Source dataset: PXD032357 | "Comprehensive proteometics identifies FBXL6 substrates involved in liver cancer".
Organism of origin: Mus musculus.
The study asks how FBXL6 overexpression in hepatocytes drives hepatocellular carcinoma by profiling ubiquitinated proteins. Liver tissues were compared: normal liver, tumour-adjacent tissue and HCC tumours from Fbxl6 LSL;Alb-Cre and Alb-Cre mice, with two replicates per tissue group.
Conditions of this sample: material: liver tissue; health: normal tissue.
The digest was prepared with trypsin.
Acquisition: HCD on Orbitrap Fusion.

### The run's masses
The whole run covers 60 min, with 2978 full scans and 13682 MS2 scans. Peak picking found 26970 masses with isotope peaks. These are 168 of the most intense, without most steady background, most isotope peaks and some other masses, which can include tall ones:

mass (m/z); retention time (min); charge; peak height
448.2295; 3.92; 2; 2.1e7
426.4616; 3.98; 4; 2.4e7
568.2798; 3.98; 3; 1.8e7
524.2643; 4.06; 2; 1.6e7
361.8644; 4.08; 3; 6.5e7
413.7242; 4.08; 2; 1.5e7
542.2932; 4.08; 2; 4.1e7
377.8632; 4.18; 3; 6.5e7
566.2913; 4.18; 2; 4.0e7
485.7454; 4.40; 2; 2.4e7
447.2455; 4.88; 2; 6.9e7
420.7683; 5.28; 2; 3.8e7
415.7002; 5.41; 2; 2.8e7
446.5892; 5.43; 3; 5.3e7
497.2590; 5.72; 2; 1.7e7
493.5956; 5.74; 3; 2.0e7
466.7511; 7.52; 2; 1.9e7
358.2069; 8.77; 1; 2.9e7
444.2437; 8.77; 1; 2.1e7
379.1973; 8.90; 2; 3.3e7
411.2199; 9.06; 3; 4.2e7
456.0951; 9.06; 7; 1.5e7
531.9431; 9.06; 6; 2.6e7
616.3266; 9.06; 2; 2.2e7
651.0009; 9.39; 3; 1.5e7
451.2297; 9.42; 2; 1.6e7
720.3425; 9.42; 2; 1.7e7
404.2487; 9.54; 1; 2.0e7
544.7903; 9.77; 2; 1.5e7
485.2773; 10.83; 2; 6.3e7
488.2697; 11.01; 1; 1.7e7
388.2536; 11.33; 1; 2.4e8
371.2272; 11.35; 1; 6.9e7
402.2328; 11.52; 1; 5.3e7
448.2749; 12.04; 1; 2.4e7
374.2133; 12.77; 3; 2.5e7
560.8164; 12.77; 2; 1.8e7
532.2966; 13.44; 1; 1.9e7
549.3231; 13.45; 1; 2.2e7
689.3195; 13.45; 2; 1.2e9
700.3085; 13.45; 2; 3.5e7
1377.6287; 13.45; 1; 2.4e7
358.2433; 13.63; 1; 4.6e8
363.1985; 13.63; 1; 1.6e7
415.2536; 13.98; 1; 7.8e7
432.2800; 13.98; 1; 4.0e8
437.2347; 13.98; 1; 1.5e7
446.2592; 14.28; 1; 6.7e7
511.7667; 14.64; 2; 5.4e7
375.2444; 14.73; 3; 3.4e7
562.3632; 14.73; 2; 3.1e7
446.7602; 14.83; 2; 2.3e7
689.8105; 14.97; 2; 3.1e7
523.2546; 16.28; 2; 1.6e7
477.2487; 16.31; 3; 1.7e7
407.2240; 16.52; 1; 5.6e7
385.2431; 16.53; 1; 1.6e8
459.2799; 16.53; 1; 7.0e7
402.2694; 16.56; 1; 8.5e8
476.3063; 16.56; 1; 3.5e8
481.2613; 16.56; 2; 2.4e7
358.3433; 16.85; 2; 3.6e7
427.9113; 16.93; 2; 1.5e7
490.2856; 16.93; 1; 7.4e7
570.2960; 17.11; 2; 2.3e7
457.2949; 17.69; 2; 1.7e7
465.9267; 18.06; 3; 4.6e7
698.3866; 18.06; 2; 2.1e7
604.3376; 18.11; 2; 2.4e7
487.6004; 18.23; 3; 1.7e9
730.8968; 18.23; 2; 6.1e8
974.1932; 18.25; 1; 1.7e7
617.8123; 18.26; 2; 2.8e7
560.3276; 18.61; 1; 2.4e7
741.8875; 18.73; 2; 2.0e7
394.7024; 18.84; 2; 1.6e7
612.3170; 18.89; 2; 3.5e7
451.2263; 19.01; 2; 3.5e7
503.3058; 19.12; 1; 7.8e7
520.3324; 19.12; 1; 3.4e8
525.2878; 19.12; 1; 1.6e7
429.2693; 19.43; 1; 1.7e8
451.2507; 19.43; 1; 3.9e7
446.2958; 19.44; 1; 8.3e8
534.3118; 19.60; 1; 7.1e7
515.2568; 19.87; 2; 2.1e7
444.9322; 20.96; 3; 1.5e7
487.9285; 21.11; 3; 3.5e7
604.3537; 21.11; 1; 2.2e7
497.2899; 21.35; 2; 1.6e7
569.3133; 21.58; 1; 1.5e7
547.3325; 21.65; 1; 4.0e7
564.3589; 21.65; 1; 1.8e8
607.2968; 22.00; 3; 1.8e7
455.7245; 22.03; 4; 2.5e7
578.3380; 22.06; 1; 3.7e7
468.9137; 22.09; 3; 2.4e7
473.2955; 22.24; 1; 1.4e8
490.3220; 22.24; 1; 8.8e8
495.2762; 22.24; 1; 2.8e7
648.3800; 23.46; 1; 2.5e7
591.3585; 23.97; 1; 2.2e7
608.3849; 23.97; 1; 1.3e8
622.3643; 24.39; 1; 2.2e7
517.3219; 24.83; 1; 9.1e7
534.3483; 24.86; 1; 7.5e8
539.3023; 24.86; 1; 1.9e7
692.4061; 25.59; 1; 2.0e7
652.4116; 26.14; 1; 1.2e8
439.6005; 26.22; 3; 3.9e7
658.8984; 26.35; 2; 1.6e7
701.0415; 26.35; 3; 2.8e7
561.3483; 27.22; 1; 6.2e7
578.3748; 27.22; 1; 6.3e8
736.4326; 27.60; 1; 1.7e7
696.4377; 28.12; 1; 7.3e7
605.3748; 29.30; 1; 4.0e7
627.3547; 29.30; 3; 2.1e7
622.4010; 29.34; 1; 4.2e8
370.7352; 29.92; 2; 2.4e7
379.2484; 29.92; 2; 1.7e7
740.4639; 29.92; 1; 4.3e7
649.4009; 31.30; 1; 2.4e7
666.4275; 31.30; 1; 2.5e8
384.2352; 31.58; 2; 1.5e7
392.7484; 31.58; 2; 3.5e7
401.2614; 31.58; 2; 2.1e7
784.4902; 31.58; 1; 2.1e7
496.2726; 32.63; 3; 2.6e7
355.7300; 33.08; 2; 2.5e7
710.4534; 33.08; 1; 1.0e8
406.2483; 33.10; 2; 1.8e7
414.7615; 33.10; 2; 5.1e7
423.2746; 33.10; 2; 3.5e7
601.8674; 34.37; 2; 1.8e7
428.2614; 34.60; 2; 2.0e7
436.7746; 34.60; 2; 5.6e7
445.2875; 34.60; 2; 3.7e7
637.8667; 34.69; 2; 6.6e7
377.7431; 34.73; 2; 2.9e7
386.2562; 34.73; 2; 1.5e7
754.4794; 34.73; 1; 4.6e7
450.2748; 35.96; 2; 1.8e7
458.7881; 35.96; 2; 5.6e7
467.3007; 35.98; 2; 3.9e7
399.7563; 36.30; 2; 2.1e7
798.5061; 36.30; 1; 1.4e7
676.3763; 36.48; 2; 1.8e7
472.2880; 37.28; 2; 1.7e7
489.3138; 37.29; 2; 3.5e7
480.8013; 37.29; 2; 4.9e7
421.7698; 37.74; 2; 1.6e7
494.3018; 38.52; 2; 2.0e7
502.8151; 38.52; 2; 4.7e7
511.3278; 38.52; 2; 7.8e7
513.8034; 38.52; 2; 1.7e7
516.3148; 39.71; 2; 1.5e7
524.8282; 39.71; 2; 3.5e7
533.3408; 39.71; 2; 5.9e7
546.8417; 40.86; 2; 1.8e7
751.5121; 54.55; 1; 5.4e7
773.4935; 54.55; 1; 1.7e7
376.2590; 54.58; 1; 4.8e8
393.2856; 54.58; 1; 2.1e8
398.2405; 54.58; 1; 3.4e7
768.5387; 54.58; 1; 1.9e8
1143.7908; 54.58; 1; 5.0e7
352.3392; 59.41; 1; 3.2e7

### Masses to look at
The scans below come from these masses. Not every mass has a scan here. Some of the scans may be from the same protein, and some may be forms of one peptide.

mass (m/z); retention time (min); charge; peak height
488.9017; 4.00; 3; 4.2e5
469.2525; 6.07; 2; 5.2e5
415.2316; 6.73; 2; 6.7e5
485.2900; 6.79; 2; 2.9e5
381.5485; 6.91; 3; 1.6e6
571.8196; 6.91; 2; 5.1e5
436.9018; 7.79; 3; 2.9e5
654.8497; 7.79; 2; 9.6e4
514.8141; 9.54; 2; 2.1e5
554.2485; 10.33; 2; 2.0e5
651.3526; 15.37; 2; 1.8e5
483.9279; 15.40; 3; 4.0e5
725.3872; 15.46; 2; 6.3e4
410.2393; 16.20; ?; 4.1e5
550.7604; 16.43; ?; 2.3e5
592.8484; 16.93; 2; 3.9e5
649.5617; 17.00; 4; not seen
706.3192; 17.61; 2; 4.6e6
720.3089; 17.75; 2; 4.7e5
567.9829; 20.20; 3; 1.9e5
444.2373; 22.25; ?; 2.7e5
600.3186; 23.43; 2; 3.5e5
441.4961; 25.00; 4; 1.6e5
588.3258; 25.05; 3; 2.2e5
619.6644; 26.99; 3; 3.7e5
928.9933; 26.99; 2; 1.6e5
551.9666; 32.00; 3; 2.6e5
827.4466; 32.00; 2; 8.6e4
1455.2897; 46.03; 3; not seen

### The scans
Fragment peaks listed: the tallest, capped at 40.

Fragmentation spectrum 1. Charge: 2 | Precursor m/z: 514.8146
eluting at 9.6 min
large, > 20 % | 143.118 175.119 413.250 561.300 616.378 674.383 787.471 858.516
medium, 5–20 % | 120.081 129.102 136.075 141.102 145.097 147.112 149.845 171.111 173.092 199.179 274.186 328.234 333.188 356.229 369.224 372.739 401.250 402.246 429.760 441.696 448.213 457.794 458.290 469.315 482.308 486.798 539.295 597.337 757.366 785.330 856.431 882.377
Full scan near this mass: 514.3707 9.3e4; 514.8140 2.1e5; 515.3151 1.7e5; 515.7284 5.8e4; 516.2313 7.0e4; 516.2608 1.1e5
Peptide candidates: {"GLK(+114.04)TLQVR": "almost certain"}
Interpreted peaks: a2 (143.12); b2 (171.11); y1 (175.12); y2 (274.19); y3 (402.25); b3 (413.25); y6^2 (429.76); y5 (616.38); y6 (858.52)

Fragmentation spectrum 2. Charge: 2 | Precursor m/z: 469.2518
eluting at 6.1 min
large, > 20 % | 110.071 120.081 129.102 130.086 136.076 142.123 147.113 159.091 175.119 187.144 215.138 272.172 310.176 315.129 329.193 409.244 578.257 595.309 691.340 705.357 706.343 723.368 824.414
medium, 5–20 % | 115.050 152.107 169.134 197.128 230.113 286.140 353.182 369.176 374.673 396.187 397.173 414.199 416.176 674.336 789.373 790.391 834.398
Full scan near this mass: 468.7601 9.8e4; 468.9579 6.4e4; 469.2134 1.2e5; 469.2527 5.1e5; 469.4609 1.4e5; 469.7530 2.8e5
Peptide candidates: {"LTQGEVYK": "almost certain"}
Interpreted peaks: y1-H2O (129.10); y1-NH3 (130.09); immonium Y (136.08); y1 (147.11); a2 (187.14); b2-H2O (197.13); b2 (215.14); internal-TQ (230.11); internal-GEV (286.14); y2 (310.18); internal-QGE (315.13); y6-H2O^2 (353.18); y3 (409.24); internal-QGEV (414.20); internal-TQGE (416.18); y5 (595.31); y6-H2O (705.36); y6-NH3 (706.34); y6 (723.37); y7 (824.41)

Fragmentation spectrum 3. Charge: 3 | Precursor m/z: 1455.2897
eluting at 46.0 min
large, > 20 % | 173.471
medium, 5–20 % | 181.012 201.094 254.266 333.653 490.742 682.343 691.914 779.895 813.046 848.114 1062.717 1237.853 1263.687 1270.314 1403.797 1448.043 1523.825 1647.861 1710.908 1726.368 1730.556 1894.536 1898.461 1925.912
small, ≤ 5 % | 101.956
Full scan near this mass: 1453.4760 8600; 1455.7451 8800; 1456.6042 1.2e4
Peptide candidates: no confident match

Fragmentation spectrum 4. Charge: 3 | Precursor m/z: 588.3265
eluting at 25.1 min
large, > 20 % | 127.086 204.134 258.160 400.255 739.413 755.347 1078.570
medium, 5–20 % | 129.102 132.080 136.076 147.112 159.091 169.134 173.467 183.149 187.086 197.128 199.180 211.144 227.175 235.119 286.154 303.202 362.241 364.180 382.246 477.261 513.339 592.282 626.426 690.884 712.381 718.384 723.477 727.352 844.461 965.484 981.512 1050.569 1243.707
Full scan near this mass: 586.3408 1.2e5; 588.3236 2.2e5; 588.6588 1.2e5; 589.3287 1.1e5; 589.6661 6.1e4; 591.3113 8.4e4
Peptide candidates: {"VWPHK(+114.04)DYPLIPVGK": "almost certain"}
Interpreted peaks: y1-H2O (129.10); immonium Y (136.08); y1 (147.11); immonium W (159.09); internal-PV-CO (169.13); internal-PL-CO (183.15); internal-PV (197.13); internal-LI-CO (199.18); y2 (204.13); internal-PL (211.14); internal-LI (227.18); internal-PH (235.12); a2 (258.16); b2 (286.15); y3 (303.20); y7^2 (362.24); y4-H2O (382.25); y4 (400.26); y5 (513.34); internal-PHK(+114.04)D (592.28); y6 (626.43); y11^2 (690.88); y7 (723.48); y12^2 (739.41); internal-PHK(+114.04)DY (755.35); y10 (1243.71)

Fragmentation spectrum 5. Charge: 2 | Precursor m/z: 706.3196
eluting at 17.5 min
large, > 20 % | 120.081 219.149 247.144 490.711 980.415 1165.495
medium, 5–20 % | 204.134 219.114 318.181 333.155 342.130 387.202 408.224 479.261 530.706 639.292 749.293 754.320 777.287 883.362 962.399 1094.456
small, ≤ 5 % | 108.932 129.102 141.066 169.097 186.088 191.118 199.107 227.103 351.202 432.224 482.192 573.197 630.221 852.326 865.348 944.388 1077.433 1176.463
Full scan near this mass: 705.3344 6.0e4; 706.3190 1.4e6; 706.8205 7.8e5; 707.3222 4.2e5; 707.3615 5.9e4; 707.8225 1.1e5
Peptide candidates: {"VFANPEDC(+57.02)AGFGK": "almost certain"}
Interpreted peaks: immonium F (120.08); y1-H2O (129.10); internal-AN (186.09); internal-FA-CO (191.12); internal-PE-CO (199.11); y2 (204.13); internal-FA (219.11); a2 (219.15); internal-PE (227.10); b2 (247.14); b3 (318.18); internal-FAN (333.16); internal-PED (342.13); y3 (351.20); y4 (408.22); b4 (432.22); y5 (479.26); y9^2 (490.71); internal-PEDC(+57.02)A (573.20); internal-PEDC(+57.02)AG (630.22); y6 (639.29); y7 (754.32); y8-H2O (865.35); y8 (883.36); y9-H2O (962.40); y9 (980.42); y10-NH3 (1077.43); y10 (1094.46); y11 (1165.50)

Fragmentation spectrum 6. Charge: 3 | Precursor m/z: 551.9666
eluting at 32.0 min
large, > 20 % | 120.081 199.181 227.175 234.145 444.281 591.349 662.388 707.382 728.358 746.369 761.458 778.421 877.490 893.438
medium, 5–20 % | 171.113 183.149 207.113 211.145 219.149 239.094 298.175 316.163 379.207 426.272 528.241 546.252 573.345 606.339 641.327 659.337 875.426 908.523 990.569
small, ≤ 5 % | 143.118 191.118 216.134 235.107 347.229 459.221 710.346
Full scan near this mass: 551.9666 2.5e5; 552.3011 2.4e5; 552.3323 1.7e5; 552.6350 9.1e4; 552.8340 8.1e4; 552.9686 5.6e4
Peptide candidates: {"K(+114.04)SESLSFVAFPISK": "almost certain"}
Interpreted peaks: immonium F (120.08); internal-VA-CO (143.12); internal-VA (171.11); internal-PI-CO (183.15); internal-SF-CO (207.11); internal-PI (211.15); y2-H2O (216.13); y2 (234.15); internal-SF (235.11); internal-PIS (298.18); y3 (347.23); y4-H2O (426.27); y4 (444.28); b3 (459.22); b4-H2O (528.24); b4 (546.25); y5-H2O (573.35); y5 (591.35); b5-H2O (641.33); b5 (659.34); y6 (662.39); b6-H2O (728.36); b6 (746.37); y7 (761.46); b7-H2O (875.43); b7 (893.44); y8 (908.52)
Probable second peptide in the scan: ILVATNLFGR (2+), giving b2 (227.18); y3 (379.21); y5 (606.34); y6 (707.38); y7 (778.42); y8 (877.49); y9 (990.57)

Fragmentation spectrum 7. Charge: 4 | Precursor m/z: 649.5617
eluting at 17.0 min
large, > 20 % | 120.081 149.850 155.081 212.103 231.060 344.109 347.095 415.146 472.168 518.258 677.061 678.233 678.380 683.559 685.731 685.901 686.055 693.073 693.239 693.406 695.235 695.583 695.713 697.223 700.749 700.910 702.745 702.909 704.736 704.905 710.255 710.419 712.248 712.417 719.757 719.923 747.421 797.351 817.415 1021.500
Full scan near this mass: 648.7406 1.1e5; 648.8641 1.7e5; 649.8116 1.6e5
Peptide candidates: {"ITNK(+114.04)VFANPEDC(+57.02)AGFGK(+114.04)GENAK": "less likely"}
Interpreted peaks: immonium F (120.08); y5 (518.26); y14^2 (797.35); y7 (817.42); y9 (1021.50)

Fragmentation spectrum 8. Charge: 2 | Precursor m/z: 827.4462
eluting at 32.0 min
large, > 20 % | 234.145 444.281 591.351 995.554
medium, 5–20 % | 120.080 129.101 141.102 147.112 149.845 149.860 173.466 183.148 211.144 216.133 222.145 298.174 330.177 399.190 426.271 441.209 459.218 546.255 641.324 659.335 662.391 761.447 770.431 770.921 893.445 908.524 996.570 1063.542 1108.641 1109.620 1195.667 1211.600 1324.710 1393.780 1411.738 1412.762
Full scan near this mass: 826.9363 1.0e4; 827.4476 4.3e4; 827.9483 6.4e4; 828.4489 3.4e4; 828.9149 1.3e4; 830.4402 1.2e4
Same neutral mass as scan 6, in a different charge state and at about the same time. Shared peaks include scan 6's b5, b7, y2, y4, y5, y6, y7 and y8.
Peptide candidates: {"K(+114.04)SESLSFVAFPISK": "almost certain"}
Interpreted peaks: immonium F (120.08); y1-H2O (129.10); y1 (147.11); internal-PI-CO (183.15); internal-PI (211.14); y2-H2O (216.13); y2 (234.15); internal-PIS (298.17); b2 (330.18); y4-H2O (426.27); b3-H2O (441.21); y4 (444.28); b3 (459.22); b4 (546.26); y5 (591.35); b5-H2O (641.32); b5 (659.34); y6 (662.39); y7 (761.45); b7 (893.45); y8 (908.52); y9 (995.55); b9 (1063.54); y10 (1108.64); y11 (1195.67); y12 (1324.71); y13 (1411.74)

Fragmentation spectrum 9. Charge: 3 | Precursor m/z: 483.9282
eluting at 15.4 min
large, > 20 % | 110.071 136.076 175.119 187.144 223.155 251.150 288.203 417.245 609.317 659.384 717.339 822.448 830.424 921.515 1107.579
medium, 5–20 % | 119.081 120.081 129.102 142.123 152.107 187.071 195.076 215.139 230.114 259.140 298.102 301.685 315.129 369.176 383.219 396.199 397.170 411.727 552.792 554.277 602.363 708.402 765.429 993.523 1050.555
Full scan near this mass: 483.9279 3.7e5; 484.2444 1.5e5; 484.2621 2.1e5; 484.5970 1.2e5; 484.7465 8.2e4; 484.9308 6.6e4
Relative to scan 2, this peptide measures about 512.27 Da heavier. Shared peaks include that scan's b2. Shifted by that mass: scan 2's y1 to 659.38 (y4 here), y2 to 822.45 (y5 here), y3 to 921.52 (y6 here), y5 to 1107.58 (y8 here).
Peptide candidates: {"LTQGEVYK(+114.04)ELR": "almost certain"}
Interpreted peaks: immonium Y (136.08); y1 (175.12); internal-GE (187.07); a2 (187.14); b2 (215.14); internal-TQ (230.11); y2 (288.20); internal-QGE (315.13); y5^2 (411.73); y3 (417.25); y9-H2O^2 (609.32); y4 (659.38); y5 (822.45); y6 (921.52); y7 (1050.56); y8 (1107.58)

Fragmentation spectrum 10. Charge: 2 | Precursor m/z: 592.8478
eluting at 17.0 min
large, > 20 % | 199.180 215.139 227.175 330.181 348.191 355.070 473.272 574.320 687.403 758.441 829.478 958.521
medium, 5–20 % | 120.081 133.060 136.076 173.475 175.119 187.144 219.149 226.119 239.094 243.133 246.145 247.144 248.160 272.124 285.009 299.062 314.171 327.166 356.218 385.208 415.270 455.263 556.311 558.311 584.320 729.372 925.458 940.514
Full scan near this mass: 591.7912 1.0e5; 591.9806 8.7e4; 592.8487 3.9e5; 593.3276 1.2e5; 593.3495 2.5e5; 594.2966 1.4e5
Peptide candidates: {"LLEAAITPQTK": "almost certain"}
Interpreted peaks: internal-IT-CO (187.14); a2 (199.18); internal-IT (215.14); internal-PQ (226.12); b2 (227.18); internal-LE (243.13); y2 (248.16); internal-EAA (272.12); internal-LEA (314.17); internal-TPQ (327.17); b3 (356.22); internal-LEAA (385.21); y4-H2O (455.26); y4 (473.27); y5-H2O (556.31); y5 (574.32); y6 (687.40); y7 (758.44); y8 (829.48); y9-H2O (940.51); y9 (958.52)

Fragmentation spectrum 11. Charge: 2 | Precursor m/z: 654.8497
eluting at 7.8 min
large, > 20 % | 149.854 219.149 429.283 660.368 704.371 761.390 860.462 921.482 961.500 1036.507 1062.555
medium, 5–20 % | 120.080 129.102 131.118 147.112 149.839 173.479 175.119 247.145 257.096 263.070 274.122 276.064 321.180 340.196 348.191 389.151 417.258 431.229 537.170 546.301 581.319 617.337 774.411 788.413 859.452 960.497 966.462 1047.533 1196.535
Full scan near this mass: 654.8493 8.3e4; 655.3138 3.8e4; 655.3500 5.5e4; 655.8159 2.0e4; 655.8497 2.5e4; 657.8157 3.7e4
Peptide candidates: {"VFTTVGSAEK(+114.04)R": "almost certain"}
Interpreted peaks: immonium F (120.08); y1 (175.12); a2 (219.15); b2 (247.15); b3 (348.19); y2 (417.26); b4-H2O (431.23); y3 (546.30); y4 (617.34); y5 (704.37); y6 (761.39); y7 (860.46); y8 (961.50); y9 (1062.56)

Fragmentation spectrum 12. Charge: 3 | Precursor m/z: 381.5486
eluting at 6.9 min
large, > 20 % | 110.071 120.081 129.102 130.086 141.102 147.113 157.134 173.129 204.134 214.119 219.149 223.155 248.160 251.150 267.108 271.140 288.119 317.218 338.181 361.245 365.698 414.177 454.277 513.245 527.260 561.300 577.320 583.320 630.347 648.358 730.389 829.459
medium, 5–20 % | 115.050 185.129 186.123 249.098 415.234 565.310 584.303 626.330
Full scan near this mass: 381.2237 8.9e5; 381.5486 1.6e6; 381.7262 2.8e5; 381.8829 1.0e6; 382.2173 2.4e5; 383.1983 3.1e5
Peptide candidates: {"AK(+114.04)VFEHIGK": "almost certain"}
Interpreted peaks: immonium H (110.07); immonium F (120.08); y1-H2O (129.10); y1-NH3 (130.09); y1 (147.11); y2-H2O (186.12); y2 (204.13); y3 (317.22); y6^2 (365.70); internal-FEH (414.18); y7^2 (415.23); y4 (454.28); internal-VFEH (513.25); internal-FEHI (527.26); y5-H2O (565.31); y5 (583.32); y6 (730.39); y7 (829.46)

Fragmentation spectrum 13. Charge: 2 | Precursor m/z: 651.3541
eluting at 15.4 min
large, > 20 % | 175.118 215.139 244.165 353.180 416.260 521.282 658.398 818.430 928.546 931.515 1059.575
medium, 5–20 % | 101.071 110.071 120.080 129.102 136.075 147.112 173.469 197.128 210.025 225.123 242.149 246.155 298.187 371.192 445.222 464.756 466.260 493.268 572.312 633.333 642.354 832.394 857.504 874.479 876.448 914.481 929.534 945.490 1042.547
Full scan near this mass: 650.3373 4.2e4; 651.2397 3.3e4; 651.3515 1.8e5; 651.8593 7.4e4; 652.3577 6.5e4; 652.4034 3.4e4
Peptide candidates: {"ELQLC(+57.02)K(+114.04)GLAR": "almost certain"}
Interpreted peaks: immonium Q (101.07); y1 (175.12); a2 (215.14); b2-H2O (225.12); internal-LQ (242.15); y2 (246.16); b3-H2O (353.18); b3 (371.19); y4 (416.26); y7^2 (466.26); parent-H2O^2 (642.35); y5 (658.40); y6 (818.43); y7-NH3 (914.48); y7 (931.52); y8-NH3 (1042.55); y8 (1059.58)

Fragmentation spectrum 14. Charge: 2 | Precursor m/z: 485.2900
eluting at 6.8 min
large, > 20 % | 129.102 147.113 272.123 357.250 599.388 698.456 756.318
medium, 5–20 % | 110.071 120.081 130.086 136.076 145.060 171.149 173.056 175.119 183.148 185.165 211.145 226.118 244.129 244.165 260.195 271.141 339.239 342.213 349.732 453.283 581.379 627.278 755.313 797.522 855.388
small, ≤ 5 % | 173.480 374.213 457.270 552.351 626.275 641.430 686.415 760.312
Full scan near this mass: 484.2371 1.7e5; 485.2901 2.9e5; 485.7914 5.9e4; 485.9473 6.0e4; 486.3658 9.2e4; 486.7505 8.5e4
Peptide candidates: {"DGVVK(+114.04)PLK": "almost certain"}
Interpreted peaks: y1-H2O (129.10); y1-NH3 (130.09); a2 (145.06); y1 (147.11); b2 (173.06); internal-PL-CO (183.15); internal-PL (211.15); a3 (244.13); y2 (260.20); b3 (272.12); y3-H2O (339.24); internal-VK(+114.04) (342.21); y5^2 (349.73); y3 (357.25); internal-K(+114.04)PL (453.28); internal-VK(+114.04)PL (552.35); y4-H2O (581.38); y4 (599.39); y5 (698.46); y6 (797.52)

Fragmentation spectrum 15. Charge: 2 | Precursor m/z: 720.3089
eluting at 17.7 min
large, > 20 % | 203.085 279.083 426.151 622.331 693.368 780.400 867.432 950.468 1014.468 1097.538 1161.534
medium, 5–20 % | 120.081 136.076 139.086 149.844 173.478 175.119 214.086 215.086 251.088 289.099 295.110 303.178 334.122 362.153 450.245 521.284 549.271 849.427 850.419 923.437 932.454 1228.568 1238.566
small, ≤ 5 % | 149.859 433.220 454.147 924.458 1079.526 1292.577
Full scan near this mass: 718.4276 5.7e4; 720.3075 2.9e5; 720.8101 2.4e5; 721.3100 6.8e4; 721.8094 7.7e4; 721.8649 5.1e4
Peptide candidates: {"M(+15.99)MFM(+15.99)SSATAFQR": "more likely than not", "MM(+15.99)FM(+15.99)SSATAFQR": "less likely"}
Interpreted peaks under the best match: immonium F (120.08); y1 (175.12); b2-CH4SO (215.09); a2 (251.09); b2 (279.08); internal-FM(+15.99) (295.11); y2 (303.18); b3-CH4SO (362.15); b3 (426.15); y3-NH3 (433.22); y3 (450.25); y4 (521.28); y5 (622.33); y6 (693.37); y7 (780.40); y8-H2O (849.43); y8 (867.43); y9-CH4SO (950.47); y9 (1014.47); y10-CH4SO (1097.54); y10 (1161.53); y11 (1292.58)

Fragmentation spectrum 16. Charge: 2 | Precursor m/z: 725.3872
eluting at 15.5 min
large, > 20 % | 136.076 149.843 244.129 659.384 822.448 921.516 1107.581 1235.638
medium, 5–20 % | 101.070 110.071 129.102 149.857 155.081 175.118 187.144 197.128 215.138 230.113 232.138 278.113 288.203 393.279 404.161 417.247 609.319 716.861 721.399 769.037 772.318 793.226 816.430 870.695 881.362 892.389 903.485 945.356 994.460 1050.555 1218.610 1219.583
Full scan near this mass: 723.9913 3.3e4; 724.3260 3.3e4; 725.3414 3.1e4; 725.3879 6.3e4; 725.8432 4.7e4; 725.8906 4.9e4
The same neutral mass as scan 9, in a different charge state and at about the same time. The peaks in common include scan 9's y1, y2, y3, y4, y5, y6, y7 and y8.
Peptide candidates: {"LTQGEVYK(+114.04)ELR": "almost certain"}
Interpreted peaks: immonium Q (101.07); immonium Y (136.08); y1 (175.12); a2 (187.14); b2-H2O (197.13); b2 (215.14); internal-TQ (230.11); y2 (288.20); y3 (417.25); y9-H2O^2 (609.32); y4 (659.38); y5 (822.45); y6 (921.52); y7 (1050.56); y8 (1107.58); y9-NH3 (1218.61); y9 (1235.64)

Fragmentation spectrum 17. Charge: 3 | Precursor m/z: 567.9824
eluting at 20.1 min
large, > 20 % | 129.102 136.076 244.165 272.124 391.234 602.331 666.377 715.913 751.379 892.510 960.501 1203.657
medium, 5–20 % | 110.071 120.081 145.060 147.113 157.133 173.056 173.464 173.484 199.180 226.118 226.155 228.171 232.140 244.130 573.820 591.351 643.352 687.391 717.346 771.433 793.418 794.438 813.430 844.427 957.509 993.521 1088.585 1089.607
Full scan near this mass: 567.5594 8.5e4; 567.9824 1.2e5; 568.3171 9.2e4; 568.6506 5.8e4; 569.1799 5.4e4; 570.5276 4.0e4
Relative to scan 14, this peptide measures about 732.36 Da heavier. The peaks in common include scan 14's b2, b3 and y1. Moved by the same mass, divided by the ion's charge: scan 14's y5^2 to 715.91 (y11^2 here).
Peptide candidates: {"DGVVKPLK(+114.04)C(+57.02)TVFPK": "almost certain"}
Interpreted peaks: immonium F (120.08); y1-H2O (129.10); a2 (145.06); y1 (147.11); b2 (173.06); y2-H2O (226.16); internal-VK (228.17); a3 (244.13); y2 (244.17); b3 (272.12); y3 (391.23); y5 (591.35); y9^2 (602.33); y10^2 (666.38); y11^2 (715.91); y6 (751.38); internal-PLK(+114.04)C(+57.02)TV (813.43); y7 (993.52); y8-H2O (1088.59); y9 (1203.66)

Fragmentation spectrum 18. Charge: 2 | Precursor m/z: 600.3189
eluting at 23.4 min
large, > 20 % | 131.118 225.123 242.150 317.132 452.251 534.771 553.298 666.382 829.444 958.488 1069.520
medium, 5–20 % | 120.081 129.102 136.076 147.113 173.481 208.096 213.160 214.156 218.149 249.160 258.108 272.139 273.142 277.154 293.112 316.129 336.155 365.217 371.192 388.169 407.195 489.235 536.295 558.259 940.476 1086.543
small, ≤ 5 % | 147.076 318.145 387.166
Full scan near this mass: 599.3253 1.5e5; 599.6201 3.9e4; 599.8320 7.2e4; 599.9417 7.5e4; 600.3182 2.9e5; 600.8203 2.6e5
Peptide candidates: {"LQEYITSFAK": "almost certain"}
Interpreted peaks: immonium F (120.08); y1-H2O (129.10); immonium Y (136.08); y1 (147.11); a2 (214.16); y2 (218.15); b2-NH3 (225.12); b2 (242.15); internal-QE (258.11); y5^2 (277.15); internal-EY (293.11); internal-TSF-H2O (318.15); internal-TSF (336.16); y3 (365.22); b3 (371.19); internal-TSFA (407.20); y4 (452.25); y9-H2O^2 (534.77); y5 (553.30); y6 (666.38); y7 (829.44); y8-H2O (940.48); y8 (958.49); y9-NH3 (1069.52); y9 (1086.54)

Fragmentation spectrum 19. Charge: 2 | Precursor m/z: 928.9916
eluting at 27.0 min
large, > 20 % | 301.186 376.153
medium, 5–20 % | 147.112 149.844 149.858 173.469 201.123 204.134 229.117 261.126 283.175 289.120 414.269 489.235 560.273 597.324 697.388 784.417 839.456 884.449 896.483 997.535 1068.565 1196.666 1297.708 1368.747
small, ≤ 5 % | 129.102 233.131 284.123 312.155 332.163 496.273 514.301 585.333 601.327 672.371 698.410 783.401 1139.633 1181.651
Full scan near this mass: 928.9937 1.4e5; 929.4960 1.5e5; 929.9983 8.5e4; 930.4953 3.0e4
Peptide candidates: {"DIM(+15.99)LATGK(+114.04)LSPDAIPGK": "almost certain"}
Interpreted peaks: y1-H2O (129.10); y1 (147.11); a2 (201.12); y2 (204.13); b2 (229.12); internal-IM(+15.99)-CO (233.13); internal-IM(+15.99) (261.13); y3-H2O (283.18); internal-PDA (284.12); y3 (301.19); b3-CH4SO (312.16); internal-M(+15.99)LA (332.16); b3 (376.15); y4 (414.27); b4 (489.24); b5-CH4SO (496.27); internal-TGK(+114.04)L (514.30); b5 (560.27); b6-CH4SO (597.32); y7 (697.39); y8 (784.42); b8-CH4SO (896.48); y10 (1139.63); y11 (1196.67); y12 (1297.71); y13 (1368.75)

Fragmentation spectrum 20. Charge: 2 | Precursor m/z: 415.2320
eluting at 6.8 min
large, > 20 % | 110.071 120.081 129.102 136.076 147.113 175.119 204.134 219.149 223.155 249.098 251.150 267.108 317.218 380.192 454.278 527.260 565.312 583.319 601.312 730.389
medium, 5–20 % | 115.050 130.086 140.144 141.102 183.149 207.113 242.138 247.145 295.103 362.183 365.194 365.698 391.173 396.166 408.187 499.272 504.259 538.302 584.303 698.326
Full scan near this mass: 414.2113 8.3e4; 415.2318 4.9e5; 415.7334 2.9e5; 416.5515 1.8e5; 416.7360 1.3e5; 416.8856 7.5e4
Against scan 12, the neutral mass is about 313.17 Da lighter. Recurring here: that scan's y1, y2, y3, y4, y5, y6 and y6^2.
Peptide candidates: {"VFEHIGK": "almost certain"}
Interpreted peaks: immonium H (110.07); immonium F (120.08); y1-H2O (129.10); y1-NH3 (130.09); y1 (147.11); y2 (204.13); a2 (219.15); internal-HI-CO (223.16); b2 (247.15); internal-EH-H2O (249.10); internal-HI (251.15); internal-EH (267.11); y3 (317.22); internal-EHI-H2O (362.18); y6^2 (365.70); internal-EHI (380.19); y4 (454.28); internal-FEHI (527.26); y5-H2O (565.31); y5 (583.32); y6 (730.39)

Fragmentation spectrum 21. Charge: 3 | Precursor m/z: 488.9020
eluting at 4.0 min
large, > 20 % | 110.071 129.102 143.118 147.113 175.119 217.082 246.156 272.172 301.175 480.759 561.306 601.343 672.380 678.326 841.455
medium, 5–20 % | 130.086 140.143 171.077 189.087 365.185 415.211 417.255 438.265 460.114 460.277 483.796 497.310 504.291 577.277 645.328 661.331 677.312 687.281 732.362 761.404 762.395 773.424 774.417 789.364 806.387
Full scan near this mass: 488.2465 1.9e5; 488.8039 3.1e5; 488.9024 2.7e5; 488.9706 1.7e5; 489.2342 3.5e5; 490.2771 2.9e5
Peptide candidates: {"TDSATDTTAPK(+114.04)SR": "almost certain"}
Interpreted peaks: y1 (175.12); a2 (189.09); b2 (217.08); y4^2 (301.18); y3 (504.29); y4 (601.34); y5 (672.38); y6 (773.42)

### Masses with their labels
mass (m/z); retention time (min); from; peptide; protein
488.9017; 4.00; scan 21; TDSATDTTAPK(+114.04)SR; Fasn
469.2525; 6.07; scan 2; LTQGEVYK; Fasn
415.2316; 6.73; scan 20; VFEHIGK; Cat
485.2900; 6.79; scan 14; DGVVK(+114.04)PLK; Fasn
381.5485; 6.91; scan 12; AK(+114.04)VFEHIGK; Cat
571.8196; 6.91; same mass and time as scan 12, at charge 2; AK(+114.04)VFEHIGK; Cat
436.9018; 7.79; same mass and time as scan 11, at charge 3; VFTTVGSAEK(+114.04)R; Fasn
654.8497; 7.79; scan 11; VFTTVGSAEK(+114.04)R; Fasn
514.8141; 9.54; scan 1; GLK(+114.04)TLQVR; Cth
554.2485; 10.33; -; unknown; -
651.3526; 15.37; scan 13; ELQLC(+57.02)K(+114.04)GLAR; Fasn
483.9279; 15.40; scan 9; LTQGEVYK(+114.04)ELR; Fasn
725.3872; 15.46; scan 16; LTQGEVYK(+114.04)ELR; Fasn
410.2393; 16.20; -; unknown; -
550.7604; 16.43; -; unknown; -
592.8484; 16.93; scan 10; LLEAAITPQTK; Cth
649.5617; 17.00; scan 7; ITNK(+114.04)VFANPEDC(+57.02)AGFGK(+114.04)GENAK (only a guess); Mgst1, if the peptide is right
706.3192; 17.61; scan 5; VFANPEDC(+57.02)AGFGK; Mgst1
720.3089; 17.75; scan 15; M(+15.99)MFM(+15.99)SSATAFQR (site uncertain); Mgst1
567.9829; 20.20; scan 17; DGVVKPLK(+114.04)C(+57.02)TVFPK; Fasn
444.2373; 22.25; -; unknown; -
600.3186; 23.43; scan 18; LQEYITSFAK; Fmo3
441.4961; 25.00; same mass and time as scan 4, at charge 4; VWPHK(+114.04)DYPLIPVGK; Cat
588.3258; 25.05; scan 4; VWPHK(+114.04)DYPLIPVGK; Cat
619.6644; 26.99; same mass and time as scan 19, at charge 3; DIM(+15.99)LATGK(+114.04)LSPDAIPGK; Fasn
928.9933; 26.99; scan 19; DIM(+15.99)LATGK(+114.04)LSPDAIPGK; Fasn
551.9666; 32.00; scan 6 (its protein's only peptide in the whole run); K(+114.04)SESLSFVAFPISK; Timd2 (rests on one peptide)
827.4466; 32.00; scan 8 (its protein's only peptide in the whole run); K(+114.04)SESLSFVAFPISK; Timd2 (rests on one peptide)
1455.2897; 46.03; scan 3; unknown; -

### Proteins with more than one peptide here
- Scans 1 and 10: 2 peptides of Cystathionine gamma-lyase (Cth, Q8VCN5). These scans cover residues 141-151 and 257-264 of its 398 residues.
- Scans 2, 9, 11, 13, 14, 16, 17, 19 and 21: 8 peptides of Fatty acid synthase (Fasn, P19096). These scans cover residues 986-996, 1138-1147, 1568-1584, 1688-1698, 1813-1826 and 2188-2200 of its 2504 residues.
- Scans 4, 12 and 20: 3 peptides of Catalase (Cat, P24270). These scans cover residues 97-105 and 302-315 of its 527 residues.
- Scans 5 and 15: 2 peptides of Microsomal glutathione S-transferase 1 (Mgst1, Q91VS7). These scans cover residues 27-38 and 43-55 of its 155 residues. Scan 7 may belong here too.